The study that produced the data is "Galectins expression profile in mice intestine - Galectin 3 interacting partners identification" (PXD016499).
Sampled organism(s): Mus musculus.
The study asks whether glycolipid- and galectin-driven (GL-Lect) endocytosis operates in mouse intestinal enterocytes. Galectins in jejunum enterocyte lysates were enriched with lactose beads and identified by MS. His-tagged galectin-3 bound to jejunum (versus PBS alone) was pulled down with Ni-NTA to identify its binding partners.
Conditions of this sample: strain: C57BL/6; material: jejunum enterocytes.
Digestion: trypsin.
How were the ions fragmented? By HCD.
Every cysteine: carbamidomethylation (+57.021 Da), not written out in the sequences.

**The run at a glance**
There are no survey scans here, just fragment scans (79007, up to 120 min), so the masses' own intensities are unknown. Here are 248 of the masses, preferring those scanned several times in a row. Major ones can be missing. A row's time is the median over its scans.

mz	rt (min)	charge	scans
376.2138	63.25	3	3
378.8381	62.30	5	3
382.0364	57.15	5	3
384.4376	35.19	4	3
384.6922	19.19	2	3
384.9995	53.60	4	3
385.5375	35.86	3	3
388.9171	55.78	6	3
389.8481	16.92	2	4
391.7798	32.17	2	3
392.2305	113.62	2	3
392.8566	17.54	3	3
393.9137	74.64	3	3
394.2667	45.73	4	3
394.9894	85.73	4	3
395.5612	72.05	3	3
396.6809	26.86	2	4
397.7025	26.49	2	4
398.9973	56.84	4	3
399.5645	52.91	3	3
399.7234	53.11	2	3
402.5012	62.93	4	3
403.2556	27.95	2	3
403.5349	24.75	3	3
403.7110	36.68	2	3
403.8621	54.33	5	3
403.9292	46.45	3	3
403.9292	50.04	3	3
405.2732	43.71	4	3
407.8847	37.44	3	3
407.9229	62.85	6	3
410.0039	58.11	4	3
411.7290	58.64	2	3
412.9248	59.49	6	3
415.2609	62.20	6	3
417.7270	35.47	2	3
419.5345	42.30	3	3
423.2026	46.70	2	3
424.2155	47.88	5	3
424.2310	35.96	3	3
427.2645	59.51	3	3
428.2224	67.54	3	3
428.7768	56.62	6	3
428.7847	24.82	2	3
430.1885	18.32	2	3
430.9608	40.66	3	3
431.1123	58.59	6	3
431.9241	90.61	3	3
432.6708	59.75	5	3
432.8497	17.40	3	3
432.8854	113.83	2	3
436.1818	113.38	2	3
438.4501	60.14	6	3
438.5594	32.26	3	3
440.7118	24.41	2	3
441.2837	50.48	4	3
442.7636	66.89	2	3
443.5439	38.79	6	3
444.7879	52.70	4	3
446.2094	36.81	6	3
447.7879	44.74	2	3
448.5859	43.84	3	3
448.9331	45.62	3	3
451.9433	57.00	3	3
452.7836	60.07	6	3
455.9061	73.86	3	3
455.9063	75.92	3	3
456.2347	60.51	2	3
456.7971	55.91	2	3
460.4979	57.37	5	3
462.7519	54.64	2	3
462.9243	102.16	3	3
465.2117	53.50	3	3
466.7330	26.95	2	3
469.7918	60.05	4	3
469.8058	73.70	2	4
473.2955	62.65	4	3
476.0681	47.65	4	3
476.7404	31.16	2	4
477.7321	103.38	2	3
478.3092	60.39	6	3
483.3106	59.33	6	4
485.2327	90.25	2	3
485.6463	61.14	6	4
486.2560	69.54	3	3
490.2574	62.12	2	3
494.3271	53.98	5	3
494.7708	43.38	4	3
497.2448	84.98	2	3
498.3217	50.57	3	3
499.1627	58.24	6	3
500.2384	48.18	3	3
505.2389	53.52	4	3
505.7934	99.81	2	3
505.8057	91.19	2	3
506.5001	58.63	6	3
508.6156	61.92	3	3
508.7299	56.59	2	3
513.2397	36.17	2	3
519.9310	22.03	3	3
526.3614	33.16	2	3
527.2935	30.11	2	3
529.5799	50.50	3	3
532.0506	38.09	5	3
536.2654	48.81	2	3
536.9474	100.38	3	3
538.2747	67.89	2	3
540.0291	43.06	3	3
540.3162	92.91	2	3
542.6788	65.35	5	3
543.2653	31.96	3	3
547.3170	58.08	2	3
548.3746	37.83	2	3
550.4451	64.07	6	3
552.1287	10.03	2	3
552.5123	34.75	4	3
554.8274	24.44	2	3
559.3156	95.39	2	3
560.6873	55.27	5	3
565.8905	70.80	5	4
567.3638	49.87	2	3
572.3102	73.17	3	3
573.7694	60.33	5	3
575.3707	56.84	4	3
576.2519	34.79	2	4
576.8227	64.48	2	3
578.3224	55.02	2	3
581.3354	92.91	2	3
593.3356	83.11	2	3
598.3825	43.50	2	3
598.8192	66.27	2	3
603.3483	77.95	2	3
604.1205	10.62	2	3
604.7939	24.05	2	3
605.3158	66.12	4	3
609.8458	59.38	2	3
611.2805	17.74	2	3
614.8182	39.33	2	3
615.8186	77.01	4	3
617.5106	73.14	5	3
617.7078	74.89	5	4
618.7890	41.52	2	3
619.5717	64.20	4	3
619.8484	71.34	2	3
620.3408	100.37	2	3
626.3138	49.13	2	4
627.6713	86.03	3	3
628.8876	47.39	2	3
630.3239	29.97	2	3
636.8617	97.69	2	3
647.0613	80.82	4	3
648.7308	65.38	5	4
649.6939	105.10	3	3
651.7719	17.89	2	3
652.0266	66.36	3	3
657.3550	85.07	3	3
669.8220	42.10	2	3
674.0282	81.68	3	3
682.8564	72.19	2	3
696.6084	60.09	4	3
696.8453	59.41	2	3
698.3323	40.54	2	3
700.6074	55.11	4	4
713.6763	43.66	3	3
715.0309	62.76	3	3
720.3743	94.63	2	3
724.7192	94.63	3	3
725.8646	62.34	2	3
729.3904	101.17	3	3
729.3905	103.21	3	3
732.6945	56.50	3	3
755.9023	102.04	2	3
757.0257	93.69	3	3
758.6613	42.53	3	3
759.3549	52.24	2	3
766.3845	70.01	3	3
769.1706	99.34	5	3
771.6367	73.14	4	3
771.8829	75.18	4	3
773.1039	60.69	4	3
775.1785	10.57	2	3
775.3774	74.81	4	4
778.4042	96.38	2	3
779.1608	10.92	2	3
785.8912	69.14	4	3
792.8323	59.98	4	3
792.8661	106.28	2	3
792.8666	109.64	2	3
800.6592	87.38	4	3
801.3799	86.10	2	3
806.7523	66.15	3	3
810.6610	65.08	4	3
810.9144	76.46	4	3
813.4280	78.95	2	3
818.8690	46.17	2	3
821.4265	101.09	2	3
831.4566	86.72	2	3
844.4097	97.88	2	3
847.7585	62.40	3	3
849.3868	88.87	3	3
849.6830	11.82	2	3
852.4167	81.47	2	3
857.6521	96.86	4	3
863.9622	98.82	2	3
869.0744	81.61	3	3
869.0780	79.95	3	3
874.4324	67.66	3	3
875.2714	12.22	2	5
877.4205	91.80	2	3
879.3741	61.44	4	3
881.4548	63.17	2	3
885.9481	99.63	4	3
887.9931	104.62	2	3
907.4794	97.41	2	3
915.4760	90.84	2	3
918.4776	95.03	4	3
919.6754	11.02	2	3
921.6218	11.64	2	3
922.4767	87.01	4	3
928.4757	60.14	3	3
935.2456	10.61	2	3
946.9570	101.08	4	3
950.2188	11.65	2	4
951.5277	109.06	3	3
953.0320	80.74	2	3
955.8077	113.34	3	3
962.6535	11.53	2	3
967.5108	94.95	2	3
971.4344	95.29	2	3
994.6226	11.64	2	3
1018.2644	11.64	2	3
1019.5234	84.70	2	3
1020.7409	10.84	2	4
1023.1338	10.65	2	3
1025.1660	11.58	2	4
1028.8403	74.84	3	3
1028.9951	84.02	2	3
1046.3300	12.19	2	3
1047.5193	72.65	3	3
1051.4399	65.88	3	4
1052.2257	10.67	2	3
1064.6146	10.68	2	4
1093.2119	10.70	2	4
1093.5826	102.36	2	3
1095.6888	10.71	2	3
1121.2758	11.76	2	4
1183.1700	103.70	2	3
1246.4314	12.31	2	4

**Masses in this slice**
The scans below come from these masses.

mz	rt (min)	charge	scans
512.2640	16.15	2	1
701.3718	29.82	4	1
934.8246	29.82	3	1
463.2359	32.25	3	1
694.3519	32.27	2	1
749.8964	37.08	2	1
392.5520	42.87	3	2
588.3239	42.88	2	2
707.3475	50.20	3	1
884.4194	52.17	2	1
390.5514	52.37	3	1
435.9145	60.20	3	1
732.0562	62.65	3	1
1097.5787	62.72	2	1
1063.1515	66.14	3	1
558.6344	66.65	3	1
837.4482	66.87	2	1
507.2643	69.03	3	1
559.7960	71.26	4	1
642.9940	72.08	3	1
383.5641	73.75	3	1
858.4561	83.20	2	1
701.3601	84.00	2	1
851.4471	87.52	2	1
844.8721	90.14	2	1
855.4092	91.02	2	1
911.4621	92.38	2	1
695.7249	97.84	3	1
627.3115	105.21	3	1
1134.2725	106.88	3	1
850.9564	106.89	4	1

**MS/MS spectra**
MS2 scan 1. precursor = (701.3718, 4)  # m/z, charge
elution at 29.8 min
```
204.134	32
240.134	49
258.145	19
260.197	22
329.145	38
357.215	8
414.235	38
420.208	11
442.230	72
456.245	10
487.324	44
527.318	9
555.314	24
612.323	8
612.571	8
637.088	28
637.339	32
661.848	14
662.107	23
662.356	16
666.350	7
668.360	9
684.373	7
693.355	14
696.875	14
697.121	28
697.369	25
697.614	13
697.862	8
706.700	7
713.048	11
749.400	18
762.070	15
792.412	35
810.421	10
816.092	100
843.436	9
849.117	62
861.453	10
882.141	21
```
Annotated peaks: y2 204.134; y4 420.208; y6 666.350; y18³⁺ 668.360; y19³⁺ 706.700; y20³⁺ 749.400; y21³⁺ 792.412; y22³⁺ 816.092; y23³⁺ 849.117; y23⁴⁺ 637.088; y24³⁺ 882.141; b3 258.145; b4 357.215; b20³⁺ 713.048; b21³⁺ 762.070; b3-H2O 240.134; prec-H2O⁴⁺ 696.875; prec-NH3⁴⁺ 697.121; y23⁴⁺ 13C 637.339; prec-NH3⁴⁺ 13C 697.369; prec-NH3⁴⁺ 13C2 697.614; prec-NH3⁴⁺ 13C3 697.862
Top hit: GTVVAEKDRPHEGTRPVHAVFVSEGK (prob. 90%)

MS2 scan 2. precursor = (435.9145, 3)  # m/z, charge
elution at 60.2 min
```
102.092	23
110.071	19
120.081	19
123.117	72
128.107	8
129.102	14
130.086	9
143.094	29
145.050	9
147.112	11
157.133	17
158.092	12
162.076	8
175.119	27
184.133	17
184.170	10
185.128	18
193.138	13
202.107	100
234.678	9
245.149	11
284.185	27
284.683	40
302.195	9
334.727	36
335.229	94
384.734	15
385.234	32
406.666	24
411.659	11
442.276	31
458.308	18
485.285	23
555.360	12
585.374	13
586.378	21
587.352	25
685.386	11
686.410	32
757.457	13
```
Annotated peaks: y1 175.119; y4 442.276; y5 555.360; y11-H2O²⁺ 587.352; a2 158.092; immonium H 110.071
Top hit: NASLEHVLPGLR (prob. 90%)

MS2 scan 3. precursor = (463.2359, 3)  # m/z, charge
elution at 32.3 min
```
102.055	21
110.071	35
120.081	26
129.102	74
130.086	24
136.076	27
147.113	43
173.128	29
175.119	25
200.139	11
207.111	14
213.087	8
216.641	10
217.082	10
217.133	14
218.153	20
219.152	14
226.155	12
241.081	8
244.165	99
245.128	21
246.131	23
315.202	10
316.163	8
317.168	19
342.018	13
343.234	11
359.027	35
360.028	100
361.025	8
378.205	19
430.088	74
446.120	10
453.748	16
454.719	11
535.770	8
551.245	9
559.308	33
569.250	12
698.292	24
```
Annotated peaks: y1 147.113; y2 244.165; y3 343.234; y5 559.308; y1-H2O 129.102; y1-NH3 130.086; y2-H2O 226.155; b2-H2O 241.081; b5-H2O 569.250; b6-H2O 698.292; a1 102.055
Top hit: EEAKEEISEVPK (prob. 90%)

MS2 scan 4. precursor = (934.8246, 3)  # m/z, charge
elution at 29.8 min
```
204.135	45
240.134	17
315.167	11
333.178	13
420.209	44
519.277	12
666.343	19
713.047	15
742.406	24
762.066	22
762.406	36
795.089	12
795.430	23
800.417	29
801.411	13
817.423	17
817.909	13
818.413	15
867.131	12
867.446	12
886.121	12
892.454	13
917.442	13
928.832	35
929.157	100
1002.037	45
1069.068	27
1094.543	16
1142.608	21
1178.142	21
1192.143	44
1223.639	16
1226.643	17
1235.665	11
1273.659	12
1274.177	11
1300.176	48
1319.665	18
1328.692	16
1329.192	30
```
The same neutral mass as scan 1, at another charge and at about the same time. Shared peaks include that scan's y2, y4 and y6.
Annotated peaks: y2 204.135; y3 333.178; y4 420.209; y5 519.277; y6 666.343; y14²⁺ 742.406; y18²⁺ 1002.037; y22²⁺ 1223.639; b8 800.417; b12 1319.665; b15²⁺ 817.423; b20²⁺ 1069.068; b21²⁺ 1142.608; b22²⁺ 1192.143; b23²⁺ 1235.665; b24²⁺ 1300.176; b25²⁺ 1328.692; y3-H2O 315.167; b3-H2O 240.134; b23-H2O²⁺ 1226.643; prec-H2O³⁺ 928.832; prec-NH3³⁺ 929.157; b25²⁺ 13C 1329.192
Top hit: GTVVAEKDRPHEGTRPVHAVFVSEGK (prob. 90%)

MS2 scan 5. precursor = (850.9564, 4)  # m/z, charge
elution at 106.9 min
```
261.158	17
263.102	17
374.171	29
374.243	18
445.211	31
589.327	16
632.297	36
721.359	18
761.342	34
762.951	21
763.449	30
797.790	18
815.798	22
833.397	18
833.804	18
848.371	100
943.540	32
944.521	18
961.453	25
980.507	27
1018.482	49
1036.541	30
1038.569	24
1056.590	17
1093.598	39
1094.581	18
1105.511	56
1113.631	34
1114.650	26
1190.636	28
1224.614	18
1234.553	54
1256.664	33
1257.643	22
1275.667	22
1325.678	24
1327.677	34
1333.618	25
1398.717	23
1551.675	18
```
Annotated peaks: y5 632.297; y6 761.342; y7 848.371; y8 961.453; y9 1018.482; y10 1105.511; y11 1234.553; y12 1333.618; y14 1551.675; b3 374.243; b12 1113.631; y24-NH3²⁺ 1256.664; int(LF) 261.158
Top hit: ILFLGAGEAALGIANLIVLSMVESGLSEEEAQR (prob. 90%)

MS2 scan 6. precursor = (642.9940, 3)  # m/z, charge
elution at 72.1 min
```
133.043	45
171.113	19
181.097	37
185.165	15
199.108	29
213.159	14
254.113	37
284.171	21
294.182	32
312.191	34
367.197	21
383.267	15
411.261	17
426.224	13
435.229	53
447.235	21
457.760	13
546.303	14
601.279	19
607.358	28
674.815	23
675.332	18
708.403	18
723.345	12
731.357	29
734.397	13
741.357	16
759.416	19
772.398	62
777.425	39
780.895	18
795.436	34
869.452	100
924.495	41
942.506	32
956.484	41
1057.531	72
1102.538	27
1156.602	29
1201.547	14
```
Annotated peaks: y11 1201.547; y11²⁺ 601.279; y12²⁺ 674.815; y13²⁺ 731.357; y14²⁺ 780.895; b2 254.113; b3 367.197; b6-H2O 708.403; b7-H2O 795.436
Top hit: [Acetyl]-PNIVLFSGSSHQDLSQR (prob. 90%)

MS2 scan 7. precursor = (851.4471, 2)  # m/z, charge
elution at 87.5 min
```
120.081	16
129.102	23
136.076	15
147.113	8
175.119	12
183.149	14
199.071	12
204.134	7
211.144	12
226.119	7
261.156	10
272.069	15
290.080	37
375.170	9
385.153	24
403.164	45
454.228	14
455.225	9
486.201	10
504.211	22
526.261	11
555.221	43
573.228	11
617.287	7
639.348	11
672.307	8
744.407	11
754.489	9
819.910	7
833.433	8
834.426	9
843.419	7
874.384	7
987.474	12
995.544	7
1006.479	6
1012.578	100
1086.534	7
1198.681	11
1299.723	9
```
Annotated peaks: y1 147.113; y2 261.156; y9 1012.578; y11 1198.681; y12 1299.723; b2 290.080; b3 403.164; b4 504.211; y1-H2O 129.102; y9-NH3 995.544; b2-H2O 272.069; b3-H2O 385.153; b4-H2O 486.201; b5-H2O 573.228; b6-H2O 672.307; a3 375.170; int(PQ) 226.119; int(PQTQ) 455.225; int(PQTQA) 526.261; int(PQTQAL) 639.348
Top hit: [Formyl]-CTLTSVPQTQALLNK (prob. 40%); alternatively anything else (prob. 60%)

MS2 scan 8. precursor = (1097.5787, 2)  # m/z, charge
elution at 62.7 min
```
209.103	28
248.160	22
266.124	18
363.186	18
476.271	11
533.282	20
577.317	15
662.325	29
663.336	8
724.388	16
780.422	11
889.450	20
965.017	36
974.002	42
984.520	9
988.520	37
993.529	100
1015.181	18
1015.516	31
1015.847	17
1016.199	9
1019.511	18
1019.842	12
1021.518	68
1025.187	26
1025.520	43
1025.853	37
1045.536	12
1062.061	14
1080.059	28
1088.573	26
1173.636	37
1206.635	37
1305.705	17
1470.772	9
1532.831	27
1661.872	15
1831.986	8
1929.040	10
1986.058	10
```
Annotated peaks: y2 248.160; y3 363.186; y4 476.271; y5 577.317; y6 724.388; y9 1021.518; y11 1206.635; y12 1305.705; y15 1532.831; y16 1661.872; y19 1929.040; y19²⁺ 965.017; y20 1986.058; y20²⁺ 993.529; y21²⁺ 1062.061; b2 209.103; b3 266.124; b6 533.282; b7 662.325; b10 889.450; b11 988.520; b12 1045.536; b13 1173.636; b16 1470.772; b20²⁺ 974.002; y20-H2O²⁺ 984.520; b21-H2O²⁺ 1015.516; prec-H2O²⁺ 1088.573
Top hit: AHGPGLEGGLVGKPAEFTIDTK (prob. 99%)

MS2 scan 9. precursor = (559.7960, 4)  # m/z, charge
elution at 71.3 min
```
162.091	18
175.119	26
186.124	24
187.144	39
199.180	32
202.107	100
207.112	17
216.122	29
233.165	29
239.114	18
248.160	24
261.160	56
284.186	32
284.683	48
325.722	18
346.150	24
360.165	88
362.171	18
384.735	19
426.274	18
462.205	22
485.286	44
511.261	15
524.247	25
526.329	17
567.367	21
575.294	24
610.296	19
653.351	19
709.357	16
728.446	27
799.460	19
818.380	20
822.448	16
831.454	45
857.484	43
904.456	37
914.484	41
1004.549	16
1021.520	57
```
Annotated peaks: y2 248.160; y9 1021.520; y9²⁺ 511.261; y12²⁺ 653.351; y16²⁺ 831.454; b5 462.205; b6 575.294; b9 818.380; y16-H2O²⁺ 822.448
Top hit: [Acetyl]-AHGPGLEGGLVGKPAEFTIDTK (prob. 30%); alternatively anything else (prob. 70%)

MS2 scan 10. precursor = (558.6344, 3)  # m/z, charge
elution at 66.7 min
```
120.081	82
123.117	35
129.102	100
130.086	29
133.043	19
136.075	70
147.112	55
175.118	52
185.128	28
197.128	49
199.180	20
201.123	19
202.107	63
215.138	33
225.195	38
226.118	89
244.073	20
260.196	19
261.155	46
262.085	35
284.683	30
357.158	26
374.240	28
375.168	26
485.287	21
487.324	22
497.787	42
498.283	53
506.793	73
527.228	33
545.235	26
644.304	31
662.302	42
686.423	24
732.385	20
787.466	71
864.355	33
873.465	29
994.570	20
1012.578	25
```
Annotated peaks: y1 147.112; y2 261.155; y3 374.240; y4 487.324; y6 686.423; y7 787.466; y9 1012.578; y9²⁺ 506.793; b2 262.085; b3 375.168; y1-H2O 129.102; y1-NH3 130.086; y9-H2O 994.570; y9-H2O²⁺ 497.787; y9-NH3²⁺ 498.283; b2-H2O 244.073; b3-H2O 357.158; b5-H2O 545.235; b6-H2O 644.304; a1 133.043; int(AL) 185.128; int(VP) 197.128; int(TL) 215.138; int(PQ) 226.118
Top hit: CTLTSVPQTQALLNK (prob. 99%)

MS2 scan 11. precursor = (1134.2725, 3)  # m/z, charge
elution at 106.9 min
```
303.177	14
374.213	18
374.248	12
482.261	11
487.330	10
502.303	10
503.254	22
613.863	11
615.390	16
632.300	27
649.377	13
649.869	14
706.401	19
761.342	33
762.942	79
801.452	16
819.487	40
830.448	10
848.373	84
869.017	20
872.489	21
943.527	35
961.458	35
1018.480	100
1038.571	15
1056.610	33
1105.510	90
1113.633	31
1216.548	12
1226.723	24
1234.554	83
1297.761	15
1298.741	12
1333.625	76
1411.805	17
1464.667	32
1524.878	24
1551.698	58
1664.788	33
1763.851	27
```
The same neutral mass as scan 5, in a different charge state and at about the same time. Shared peaks include that scan's y6, y7, y8, y9, y10, y11, y12 and y14.
Annotated peaks: y2 303.177; y3 374.213; y4 503.254; y5 632.300; y6 761.342; y7 848.373; y8 961.458; y9 1018.480; y10 1105.510; y11 1234.554; y12 1333.625; y13 1464.667; y14 1551.698; y15 1664.788; y16 1763.851; b3 374.248; b4 487.330; b6 615.390; b8 801.452; b9 872.489; b10 943.527; b11 1056.610; b12 1113.633; b13 1226.723; b14 1297.761; b15 1411.805; b16 1524.878; y11-H2O 1216.548
Top hit: ILFLGAGEAALGIANLIVLSMVESGLSEEEAQR (prob. 99%)

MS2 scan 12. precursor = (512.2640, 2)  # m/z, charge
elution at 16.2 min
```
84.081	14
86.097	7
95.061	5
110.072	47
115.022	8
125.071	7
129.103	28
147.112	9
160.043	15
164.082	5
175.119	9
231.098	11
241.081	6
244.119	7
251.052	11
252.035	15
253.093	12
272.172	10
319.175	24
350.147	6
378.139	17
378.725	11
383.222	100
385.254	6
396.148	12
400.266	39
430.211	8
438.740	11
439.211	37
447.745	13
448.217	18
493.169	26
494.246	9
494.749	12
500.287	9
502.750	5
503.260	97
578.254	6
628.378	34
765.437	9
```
Annotated peaks: y1 147.112; y3 400.266; y5 628.378; y6 765.437; y6²⁺ 383.222; y7²⁺ 447.745; b3 396.148; b7²⁺ 439.211; y1-H2O 129.103; y7-H2O²⁺ 438.740; b2-H2O 241.081; b3-H2O 378.139; b4-H2O 493.169; b7-H2O²⁺ 430.211; a2 231.098; prec-H2O²⁺ 503.260; int(HD) 253.093; immonium K-NH3 84.081; immonium L/I 86.097; immonium H 110.072
Top hit: EEHDIPRK (prob. 98%)

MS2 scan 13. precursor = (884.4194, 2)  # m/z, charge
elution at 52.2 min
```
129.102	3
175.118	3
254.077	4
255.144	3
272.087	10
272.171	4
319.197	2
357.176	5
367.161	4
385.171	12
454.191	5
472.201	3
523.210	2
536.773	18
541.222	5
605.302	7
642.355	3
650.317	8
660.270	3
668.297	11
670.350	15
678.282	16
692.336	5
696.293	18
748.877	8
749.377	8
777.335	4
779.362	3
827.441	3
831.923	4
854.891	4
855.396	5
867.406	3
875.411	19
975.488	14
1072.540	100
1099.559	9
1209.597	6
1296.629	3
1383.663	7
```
Annotated peaks: y1 175.118; y2 272.171; y7 779.362; y9 975.488; y10 1072.540; y10²⁺ 536.773; y11 1209.597; y11²⁺ 605.302; y12 1296.629; y13 1383.663; y13²⁺ 692.336; y14²⁺ 748.877; b2 272.087; b3 385.171; b4 472.201; b6 696.293; y2-NH3 255.144; b2-H2O 254.077; b3-H2O 367.161; b4-H2O 454.191; b5-H2O 541.222; b6-H2O 678.282; a3 357.176; a6 668.297; prec-H2O²⁺ 875.411; y14²⁺ 13C 749.377
Top hit: [Acetyl]-NDISSHPPVEGSYAPR (prob. 75%); alternatively anything else (prob. 25%)

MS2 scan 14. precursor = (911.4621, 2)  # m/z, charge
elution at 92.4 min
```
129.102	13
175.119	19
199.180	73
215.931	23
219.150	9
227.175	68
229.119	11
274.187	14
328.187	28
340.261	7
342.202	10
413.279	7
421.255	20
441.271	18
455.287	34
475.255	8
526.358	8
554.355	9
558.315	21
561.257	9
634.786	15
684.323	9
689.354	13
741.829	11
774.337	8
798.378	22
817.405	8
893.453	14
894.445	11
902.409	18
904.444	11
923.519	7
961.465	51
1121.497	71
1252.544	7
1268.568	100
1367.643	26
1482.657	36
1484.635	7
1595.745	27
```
Annotated peaks: y1 175.119; y2 274.187; y3 421.255; y4 558.315; y5 689.354; y7 904.444; y8 961.465; y9 1121.497; y9²⁺ 561.257; y10 1268.568; y10²⁺ 634.786; y11 1367.643; y11²⁺ 684.323; y12 1482.657; y12²⁺ 741.829; y13 1595.745; y13²⁺ 798.378; b2 227.175; b3 340.261; b4 455.287; b5 554.355; a2 199.180; a5 526.358; int(LD) 229.119; int(LDV) 328.187; int(ILD) 342.202; int(ILDV) 441.271; int(LDVF) 475.255
Top hit: LILDVFCGSQMHFVR (prob. 99%)

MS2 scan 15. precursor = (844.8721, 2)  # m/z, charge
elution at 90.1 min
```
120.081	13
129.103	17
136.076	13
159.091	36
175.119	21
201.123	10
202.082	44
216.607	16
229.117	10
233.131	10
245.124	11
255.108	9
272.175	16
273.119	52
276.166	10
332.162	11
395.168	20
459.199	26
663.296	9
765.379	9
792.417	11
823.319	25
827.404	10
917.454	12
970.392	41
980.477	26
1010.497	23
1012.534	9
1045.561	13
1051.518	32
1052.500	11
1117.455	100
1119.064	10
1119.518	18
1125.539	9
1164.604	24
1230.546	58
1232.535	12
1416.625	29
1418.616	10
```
Annotated peaks: y1 175.119; y2 276.166; y5 663.296; y6 823.319; y7 970.392; y8 1117.455; y9 1230.546; y10 1416.625; b2 202.082; b3 273.119; b4 459.199; b3-H2O 255.108; a3 245.124; immonium F 120.081; immonium W 159.091
Top hit: NSAWIFFCEEETR (prob. 99%)

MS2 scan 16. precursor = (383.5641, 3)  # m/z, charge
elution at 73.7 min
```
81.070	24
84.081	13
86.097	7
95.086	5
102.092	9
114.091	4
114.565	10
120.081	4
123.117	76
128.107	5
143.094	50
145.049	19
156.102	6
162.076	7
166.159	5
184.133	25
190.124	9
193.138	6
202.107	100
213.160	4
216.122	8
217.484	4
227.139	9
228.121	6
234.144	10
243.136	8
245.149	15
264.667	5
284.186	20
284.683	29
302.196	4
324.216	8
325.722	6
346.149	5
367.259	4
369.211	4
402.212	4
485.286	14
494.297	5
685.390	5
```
Annotated peaks: nothing assigned
Top hit: no reliable match

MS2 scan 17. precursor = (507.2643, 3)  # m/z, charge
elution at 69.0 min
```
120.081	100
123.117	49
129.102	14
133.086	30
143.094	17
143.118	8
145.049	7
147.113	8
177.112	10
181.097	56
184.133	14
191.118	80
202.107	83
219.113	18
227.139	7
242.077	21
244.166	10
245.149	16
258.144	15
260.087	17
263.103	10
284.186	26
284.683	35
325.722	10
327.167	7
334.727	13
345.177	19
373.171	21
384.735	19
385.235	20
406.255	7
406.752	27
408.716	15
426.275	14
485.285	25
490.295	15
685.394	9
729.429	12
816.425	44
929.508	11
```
Annotated peaks: y1 147.113; y7 816.425; y7²⁺ 408.716; y8 929.508; b2 219.113; y1-H2O 129.102; a2 191.118; int(DSG-H2O) 242.077; int(SGI) 258.144; int(DSG) 260.087; int(DSGI) 373.171; immonium F 120.081
Top hit: AFDSGIIPMEVVNK (prob. 40%); alternatively anything else (prob. 60%)

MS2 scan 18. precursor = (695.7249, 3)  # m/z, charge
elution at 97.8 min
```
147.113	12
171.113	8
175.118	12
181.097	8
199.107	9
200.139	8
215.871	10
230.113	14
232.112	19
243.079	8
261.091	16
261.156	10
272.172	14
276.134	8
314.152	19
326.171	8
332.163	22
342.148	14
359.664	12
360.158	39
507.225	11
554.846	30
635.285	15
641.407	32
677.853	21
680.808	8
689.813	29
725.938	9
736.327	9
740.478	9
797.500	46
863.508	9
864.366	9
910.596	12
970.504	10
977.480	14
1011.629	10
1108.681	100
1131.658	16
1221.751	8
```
Annotated peaks: y1 175.118; y2 272.172; y6 641.407; y7 740.478; y8 797.500; y9 910.596; y10 1011.629; y11 1108.681; y11²⁺ 554.846; y12 1221.751; y14²⁺ 725.938; y16²⁺ 863.508; b2 261.091; b3 360.158; b4 507.225; b5 635.285; b6 736.327; b8 977.480; b2-H2O 243.079; b3-H2O 342.148; a3 332.163; int(LG) 171.113; int(PT-H2O) 181.097; int(PT) 199.107; int(QT) 230.113; int(FQ) 276.134
Top hit: [Delta:H(2)C(2)]-M[Oxidation]SVFQTQLPTLGVGALKPR (prob. 90%)

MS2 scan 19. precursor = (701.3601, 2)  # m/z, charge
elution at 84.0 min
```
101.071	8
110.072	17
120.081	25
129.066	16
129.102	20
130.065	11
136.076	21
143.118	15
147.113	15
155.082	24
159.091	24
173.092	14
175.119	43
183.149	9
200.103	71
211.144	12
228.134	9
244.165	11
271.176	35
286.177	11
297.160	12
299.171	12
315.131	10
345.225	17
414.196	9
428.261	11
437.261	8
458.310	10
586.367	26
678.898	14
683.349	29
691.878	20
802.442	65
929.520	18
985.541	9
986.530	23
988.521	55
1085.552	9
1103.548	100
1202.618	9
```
Annotated peaks: y1 175.119; y3 345.225; y4 458.310; y5 586.367; y7 802.442; y8 988.521; y9 1103.548; y10 1202.618; b2 129.066; b3 200.103; b4 299.171; b5 414.196; y2-NH3 271.176; a2 101.071; int(GAV) 228.134; immonium W 159.091
Top hit: AGAVDWTDQLGLR (prob. 99%)

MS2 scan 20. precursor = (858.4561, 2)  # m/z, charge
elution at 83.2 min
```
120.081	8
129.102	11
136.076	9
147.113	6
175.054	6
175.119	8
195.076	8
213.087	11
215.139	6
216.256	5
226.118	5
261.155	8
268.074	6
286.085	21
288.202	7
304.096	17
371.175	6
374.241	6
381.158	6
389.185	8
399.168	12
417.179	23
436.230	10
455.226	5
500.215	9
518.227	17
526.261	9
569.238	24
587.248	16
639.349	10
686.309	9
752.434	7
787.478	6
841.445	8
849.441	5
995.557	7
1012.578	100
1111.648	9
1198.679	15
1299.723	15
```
Against scan 10, the neutral mass is about 42.02 Da heavier. Shared peaks include scan 10's y1, y2, y3 and y9. Moved by the same mass: scan 10's b2 to 304.096, b3 to 417.179.
Annotated peaks: y1 147.113; y2 261.155; y3 374.241; y9 1012.578; y10 1111.648; y11 1198.679; y12 1299.723; b2 304.096; b3 417.179; b4 518.227; y1-H2O 129.102; y9-NH3 995.557; b2-H2O 286.085; b3-H2O 399.168; b4-H2O 500.215; b5-H2O 587.248; a1 175.054; a3 389.185; prec-H2O²⁺ 849.441; int(TL) 215.139; int(PQ) 226.118; int(PQTQ) 455.226; int(PQTQA) 526.261; int(PQTQAL) 639.349
Top hit: [Acetyl]-CTLTSVPQTQALLNK (prob. 85%); alternatively anything else (prob. 15%)

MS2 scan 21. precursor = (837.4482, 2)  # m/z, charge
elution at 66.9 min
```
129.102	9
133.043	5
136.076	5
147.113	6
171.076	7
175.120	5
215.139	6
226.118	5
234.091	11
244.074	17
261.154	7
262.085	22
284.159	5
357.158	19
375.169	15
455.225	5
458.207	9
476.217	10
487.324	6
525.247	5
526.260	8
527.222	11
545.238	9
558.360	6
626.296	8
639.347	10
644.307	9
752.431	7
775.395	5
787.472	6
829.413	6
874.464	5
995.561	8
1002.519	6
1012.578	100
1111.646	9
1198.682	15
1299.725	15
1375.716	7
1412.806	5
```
The same neutral mass as scan 10, in a different charge state and at about the same time. The peaks in common include scan 10's b2, b3, y1, y2, y4, y7 and y9.
Annotated peaks: y1 147.113; y2 261.154; y4 487.324; y5 558.360; y7 787.472; y9 1012.578; y10 1111.646; y11 1198.682; y12 1299.725; y13 1412.806; b2 262.085; b3 375.169; b4 476.217; y1-H2O 129.102; b2-H2O 244.074; b3-H2O 357.158; b4-H2O 458.207; b5-H2O 545.238; b6-H2O 644.307; a1 133.043; a2 234.091; int(TL) 215.139; int(PQ) 226.118; int(SVP) 284.159; int(PQTQ) 455.225; int(PQTQA) 526.260; int(PQTQAL) 639.347
Top hit: CTLTSVPQTQALLNK (prob. 99%)

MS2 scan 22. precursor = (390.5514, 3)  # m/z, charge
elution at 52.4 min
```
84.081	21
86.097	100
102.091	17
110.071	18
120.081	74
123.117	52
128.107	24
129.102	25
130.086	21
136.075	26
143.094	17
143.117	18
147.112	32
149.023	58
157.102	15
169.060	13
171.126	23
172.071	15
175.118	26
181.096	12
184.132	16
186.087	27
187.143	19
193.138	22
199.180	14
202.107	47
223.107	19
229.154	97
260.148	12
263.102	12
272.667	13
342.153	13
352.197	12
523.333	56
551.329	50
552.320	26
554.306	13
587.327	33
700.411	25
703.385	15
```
Annotated peaks: y1 147.112; y5 587.327; y6 700.411; b2 172.071; y1-H2O 129.102; y1-NH3 130.086; y2-NH3 229.154; int(GFH) 342.153; immonium K-NH3 84.081; immonium L/I 86.097; immonium H 110.071; immonium F 120.081
Top hit: NGLGQLGFHVK (prob. 90%)

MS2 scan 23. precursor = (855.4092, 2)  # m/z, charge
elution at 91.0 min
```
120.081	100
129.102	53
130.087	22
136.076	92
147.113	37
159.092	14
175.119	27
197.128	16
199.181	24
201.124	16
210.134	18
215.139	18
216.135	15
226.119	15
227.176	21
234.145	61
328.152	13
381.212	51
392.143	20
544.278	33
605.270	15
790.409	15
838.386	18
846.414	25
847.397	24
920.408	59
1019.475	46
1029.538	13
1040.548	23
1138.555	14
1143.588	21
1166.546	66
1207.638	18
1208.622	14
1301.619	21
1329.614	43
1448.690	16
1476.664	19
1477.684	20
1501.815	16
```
Annotated peaks: y1 147.113; y2 234.145; y3 381.212; y4 544.278; y6 790.409; b5 605.270; b8 920.408; b9 1019.475; b10 1166.546; b11 1329.614; b12 1476.664; y1-H2O 129.102; y1-NH3 130.087; y2-H2O 216.135; a10 1138.555; a11 1301.619; a12 1448.690; prec-H2O²⁺ 846.414; int(LS) 201.124; int(DFE) 392.143; immonium F 120.081; immonium Y 136.076
Top hit: GRDFELSDVFYFSK (prob. 99%)

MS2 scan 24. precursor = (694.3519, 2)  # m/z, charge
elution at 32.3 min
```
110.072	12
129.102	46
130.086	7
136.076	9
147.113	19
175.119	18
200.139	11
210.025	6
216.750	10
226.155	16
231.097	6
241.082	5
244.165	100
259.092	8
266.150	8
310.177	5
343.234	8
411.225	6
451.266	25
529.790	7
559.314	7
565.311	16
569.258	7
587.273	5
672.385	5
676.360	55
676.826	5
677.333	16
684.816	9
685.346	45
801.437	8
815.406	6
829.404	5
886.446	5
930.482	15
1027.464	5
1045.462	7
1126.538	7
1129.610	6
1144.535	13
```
The same neutral mass as scan 3, at another charge and at about the same time. Shared peaks include that scan's y1, y2, y3 and y5.
Annotated peaks: y1 147.113; y2 244.165; y3 343.234; y5 559.314; y6 672.385; y7 801.437; y8 930.482; y9²⁺ 529.790; y10 1129.610; y10²⁺ 565.311; b2 259.092; b5 587.273; b7 829.404; b9 1045.462; b10 1144.535; y1-H2O 129.102; y1-NH3 130.086; y2-H2O 226.155; b2-H2O 241.082; b5-H2O 569.258; b9-H2O 1027.464; b10-H2O 1126.538; a2 231.097; prec-H2O²⁺ 685.346; int(AK) 200.139
Top hit: EEAKEEISEVPK (prob. 99%)

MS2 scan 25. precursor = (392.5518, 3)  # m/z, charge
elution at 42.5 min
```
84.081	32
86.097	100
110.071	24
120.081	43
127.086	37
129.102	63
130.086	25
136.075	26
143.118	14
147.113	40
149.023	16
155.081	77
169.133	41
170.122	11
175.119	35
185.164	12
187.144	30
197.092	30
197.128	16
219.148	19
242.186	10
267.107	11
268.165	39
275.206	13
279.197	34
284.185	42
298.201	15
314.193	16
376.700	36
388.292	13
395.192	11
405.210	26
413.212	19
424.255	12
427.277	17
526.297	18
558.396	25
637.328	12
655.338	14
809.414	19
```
Annotated peaks: y1 147.113; y3 413.212; y4 526.297; y5 655.338; y6²⁺ 376.700; y7 809.414; y7²⁺ 405.210; b2 155.081; b3 268.165; b5 424.255; y1-H2O 129.102; y1-NH3 130.086; y5-H2O 637.328; a2 127.086; int(HE) 267.107; immonium K-NH3 84.081; immonium L/I 86.097; immonium H 110.071
Top hit: [Delta:H(2)C(2)]-AGLVGPELHEK (prob. 90%)

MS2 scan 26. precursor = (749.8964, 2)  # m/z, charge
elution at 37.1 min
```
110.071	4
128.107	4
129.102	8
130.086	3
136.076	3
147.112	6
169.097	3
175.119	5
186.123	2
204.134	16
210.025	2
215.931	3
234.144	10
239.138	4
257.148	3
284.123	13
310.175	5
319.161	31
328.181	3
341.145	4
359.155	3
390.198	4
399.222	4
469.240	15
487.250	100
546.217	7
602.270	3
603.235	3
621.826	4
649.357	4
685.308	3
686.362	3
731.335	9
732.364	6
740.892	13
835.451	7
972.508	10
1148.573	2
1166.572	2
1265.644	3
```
Annotated peaks: y1 147.112; y2 234.144; y7 649.357; y9 835.451; y10 972.508; y13²⁺ 621.826; b2 257.148; b3 328.181; b4 399.222; b12 1166.572; b13 1265.644; y1-H2O 129.102; y1-NH3 130.086; b2-H2O 239.138; b3-H2O 310.175; b12-H2O 1148.573; a1 128.107; prec-H2O²⁺ 740.892; immonium H 110.071
Top hit: [Acetyl]-ITAAQHSVTGSAVSK (prob. 90%)

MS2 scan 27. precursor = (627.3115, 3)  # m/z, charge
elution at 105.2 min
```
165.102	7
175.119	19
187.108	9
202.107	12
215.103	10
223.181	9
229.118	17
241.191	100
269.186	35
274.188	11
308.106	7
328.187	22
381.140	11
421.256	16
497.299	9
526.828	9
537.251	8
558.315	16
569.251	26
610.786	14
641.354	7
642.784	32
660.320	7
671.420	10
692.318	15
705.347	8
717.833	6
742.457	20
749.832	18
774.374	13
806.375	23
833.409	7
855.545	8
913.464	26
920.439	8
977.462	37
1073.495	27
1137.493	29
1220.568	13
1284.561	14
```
Relative to scan 14, this peptide measures about 58.00 Da heavier. Shared peaks include scan 14's y1, y2, y3 and y4.
Annotated peaks: y1 175.119; y2 274.188; y3 421.256; y4 558.315; y5 705.347; y6 833.409; y7 920.439; y8 977.462; y9 1137.493; y9²⁺ 569.251; y10 1284.561; y10²⁺ 642.784; y11²⁺ 692.318; y12²⁺ 749.832; y13²⁺ 806.375; b2 269.186; b4 497.299; y5-CH4SO 641.354; y8-CH4SO 913.464; y9-CH4SO 1073.495; y9-CH4SO²⁺ 537.251; y10-CH4SO 1220.568; y10-CH4SO²⁺ 610.786; y11-CH4SO²⁺ 660.320; y12-CH4SO²⁺ 717.833; y13-CH4SO²⁺ 774.374; a2 241.191; int(DV-CO) 187.108; int(DV) 215.103; int(LD) 229.118; int(FC) 308.106; int(LDV) 328.187
Top hit: [Acetyl]-LILDVFCGSQM[Oxidation]HFVR (prob. 75%); alternatively anything else (prob. 25%)

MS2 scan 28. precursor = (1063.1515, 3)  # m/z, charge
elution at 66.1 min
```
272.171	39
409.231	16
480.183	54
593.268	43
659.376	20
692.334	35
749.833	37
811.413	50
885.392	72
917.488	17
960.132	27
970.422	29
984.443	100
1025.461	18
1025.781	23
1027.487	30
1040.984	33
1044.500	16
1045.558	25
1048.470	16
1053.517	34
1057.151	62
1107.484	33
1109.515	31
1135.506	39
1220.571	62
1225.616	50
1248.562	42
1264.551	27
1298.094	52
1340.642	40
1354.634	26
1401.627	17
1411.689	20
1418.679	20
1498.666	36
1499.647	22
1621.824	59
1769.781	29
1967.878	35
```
Annotated peaks: y8 1048.470; y9 1135.506; y10 1264.551; y11 1401.627; y12 1498.666; y12²⁺ 749.833; y21²⁺ 1298.094; y17-NH3²⁺ 1025.461; prec-H2O³⁺ 1057.151
Top hit: EGGHIVYDHLPTPWSPHESENEECVRI (prob. 40%); alternatively anything else (prob. 60%)

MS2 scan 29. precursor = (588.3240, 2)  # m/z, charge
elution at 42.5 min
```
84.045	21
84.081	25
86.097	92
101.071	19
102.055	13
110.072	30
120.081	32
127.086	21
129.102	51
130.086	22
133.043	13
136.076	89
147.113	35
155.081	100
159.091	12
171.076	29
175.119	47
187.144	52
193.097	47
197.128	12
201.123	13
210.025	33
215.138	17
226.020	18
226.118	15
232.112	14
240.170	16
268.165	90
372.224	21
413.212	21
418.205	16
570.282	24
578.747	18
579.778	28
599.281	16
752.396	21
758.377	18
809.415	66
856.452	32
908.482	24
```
Same neutral mass as scan 25, in a different charge state and at about the same time. Recurring here: scan 25's b2, b3, y1, y3 and y7.
Annotated peaks: y1 147.113; y3 413.212; y6 752.396; y7 809.415; y8 908.482; b2 155.081; b3 268.165; y1-H2O 129.102; y1-NH3 130.086; a2 127.086; a3 240.170; immonium E-H2O 84.045; immonium K-NH3 84.081; immonium L/I 86.097; immonium E 102.055; immonium H 110.072
Top hit: [Delta:H(2)C(2)]-AGLVGPELHEK (prob. 65%); alternatively anything else (prob. 35%)

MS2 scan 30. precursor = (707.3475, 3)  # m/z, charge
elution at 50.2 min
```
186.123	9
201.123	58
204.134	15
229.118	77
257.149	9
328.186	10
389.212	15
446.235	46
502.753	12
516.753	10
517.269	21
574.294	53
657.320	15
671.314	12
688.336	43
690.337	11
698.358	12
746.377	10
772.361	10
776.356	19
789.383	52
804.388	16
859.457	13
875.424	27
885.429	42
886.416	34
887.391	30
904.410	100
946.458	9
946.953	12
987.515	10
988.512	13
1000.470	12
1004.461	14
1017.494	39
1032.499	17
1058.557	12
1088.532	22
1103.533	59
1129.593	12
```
Annotated peaks: y2 204.134; y4 389.212; y5 446.235; y6 517.269; y7 574.294; y8 688.336; y9 789.383; y10 904.410; y11 1017.494; y12 1088.532; y19²⁺ 946.458; b2 229.118; b3 328.186; b8 885.429; b9 1032.499; b9²⁺ 516.753; b10 1103.533; y2-H2O 186.123; y8-NH3 671.314; y9-NH3 772.361; y10-NH3 887.391; y11-NH3 1000.470; b12-H2O²⁺ 657.320; a2 201.123; y19²⁺ 13C 946.953
Top hit: VEVGKDQEFAIDTNGAGGQGK (prob. 99%)

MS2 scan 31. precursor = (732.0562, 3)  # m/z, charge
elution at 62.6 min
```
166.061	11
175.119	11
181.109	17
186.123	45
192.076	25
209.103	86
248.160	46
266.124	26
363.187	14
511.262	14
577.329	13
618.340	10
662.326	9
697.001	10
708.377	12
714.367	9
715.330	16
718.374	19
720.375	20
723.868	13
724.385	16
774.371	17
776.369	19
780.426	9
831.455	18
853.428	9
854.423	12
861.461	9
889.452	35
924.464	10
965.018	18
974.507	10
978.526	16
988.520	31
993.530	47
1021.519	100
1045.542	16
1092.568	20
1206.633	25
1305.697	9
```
Same neutral mass as scan 8, in a different charge state and at about the same time. Shared peaks include scan 8's y2, y3, y6, y9, y11, y12, y19²⁺ and y20²⁺.
Annotated peaks: y2 248.160; y3 363.187; y6 724.385; y7 853.428; y8 924.464; y9 1021.519; y9²⁺ 511.262; y11 1206.633; y12 1305.697; y19²⁺ 965.018; y20²⁺ 993.530; y21³⁺ 708.377; b2 209.103; b3 266.124; b7 662.326; b9 776.369; b10 889.452; b11 988.520; b12 1045.542; a2 181.109; a10 861.461; int(GK) 186.123
Top hit: AHGPGLEGGLVGKPAEFTIDTK (prob. 99%)

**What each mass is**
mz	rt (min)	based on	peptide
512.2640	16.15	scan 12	EEHDIPRK
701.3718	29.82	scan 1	GTVVAEKDRPHEGTRPVHAVFVSEGK
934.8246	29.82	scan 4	GTVVAEKDRPHEGTRPVHAVFVSEGK
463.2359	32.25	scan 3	EEAKEEISEVPK
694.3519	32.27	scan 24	EEAKEEISEVPK
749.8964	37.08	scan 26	[Acetyl]-ITAAQHSVTGSAVSK
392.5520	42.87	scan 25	[Delta:H(2)C(2)]-AGLVGPELHEK
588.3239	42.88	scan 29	[Delta:H(2)C(2)]-AGLVGPELHEK (uncertain)
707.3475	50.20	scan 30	VEVGKDQEFAIDTNGAGGQGK
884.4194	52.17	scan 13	[Acetyl]-NDISSHPPVEGSYAPR (uncertain)
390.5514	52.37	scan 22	NGLGQLGFHVK
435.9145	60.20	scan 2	NASLEHVLPGLR
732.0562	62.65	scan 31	AHGPGLEGGLVGKPAEFTIDTK
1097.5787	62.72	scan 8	AHGPGLEGGLVGKPAEFTIDTK
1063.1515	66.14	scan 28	EGGHIVYDHLPTPWSPHESENEECVRI (only a guess)
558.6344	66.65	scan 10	CTLTSVPQTQALLNK
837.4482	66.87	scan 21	CTLTSVPQTQALLNK
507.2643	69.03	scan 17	AFDSGIIPMEVVNK (only a guess)
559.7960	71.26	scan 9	[Acetyl]-AHGPGLEGGLVGKPAEFTIDTK (only a guess)
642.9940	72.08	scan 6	[Acetyl]-PNIVLFSGSSHQDLSQR
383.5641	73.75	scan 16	no label
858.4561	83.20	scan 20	[Acetyl]-CTLTSVPQTQALLNK
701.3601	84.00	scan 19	AGAVDWTDQLGLR
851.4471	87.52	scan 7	[Formyl]-CTLTSVPQTQALLNK (only a guess)
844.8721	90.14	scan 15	NSAWIFFCEEETR
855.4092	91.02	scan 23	GRDFELSDVFYFSK
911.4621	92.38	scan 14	LILDVFCGSQMHFVR
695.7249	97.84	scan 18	[Delta:H(2)C(2)]-M[Oxidation]SVFQTQLPTLGVGALKPR
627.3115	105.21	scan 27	[Acetyl]-LILDVFCGSQM[Oxidation]HFVR (uncertain)
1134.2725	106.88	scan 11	ILFLGAGEAALGIANLIVLSMVESGLSEEEAQR
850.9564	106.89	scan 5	ILFLGAGEAALGIANLIVLSMVESGLSEEEAQR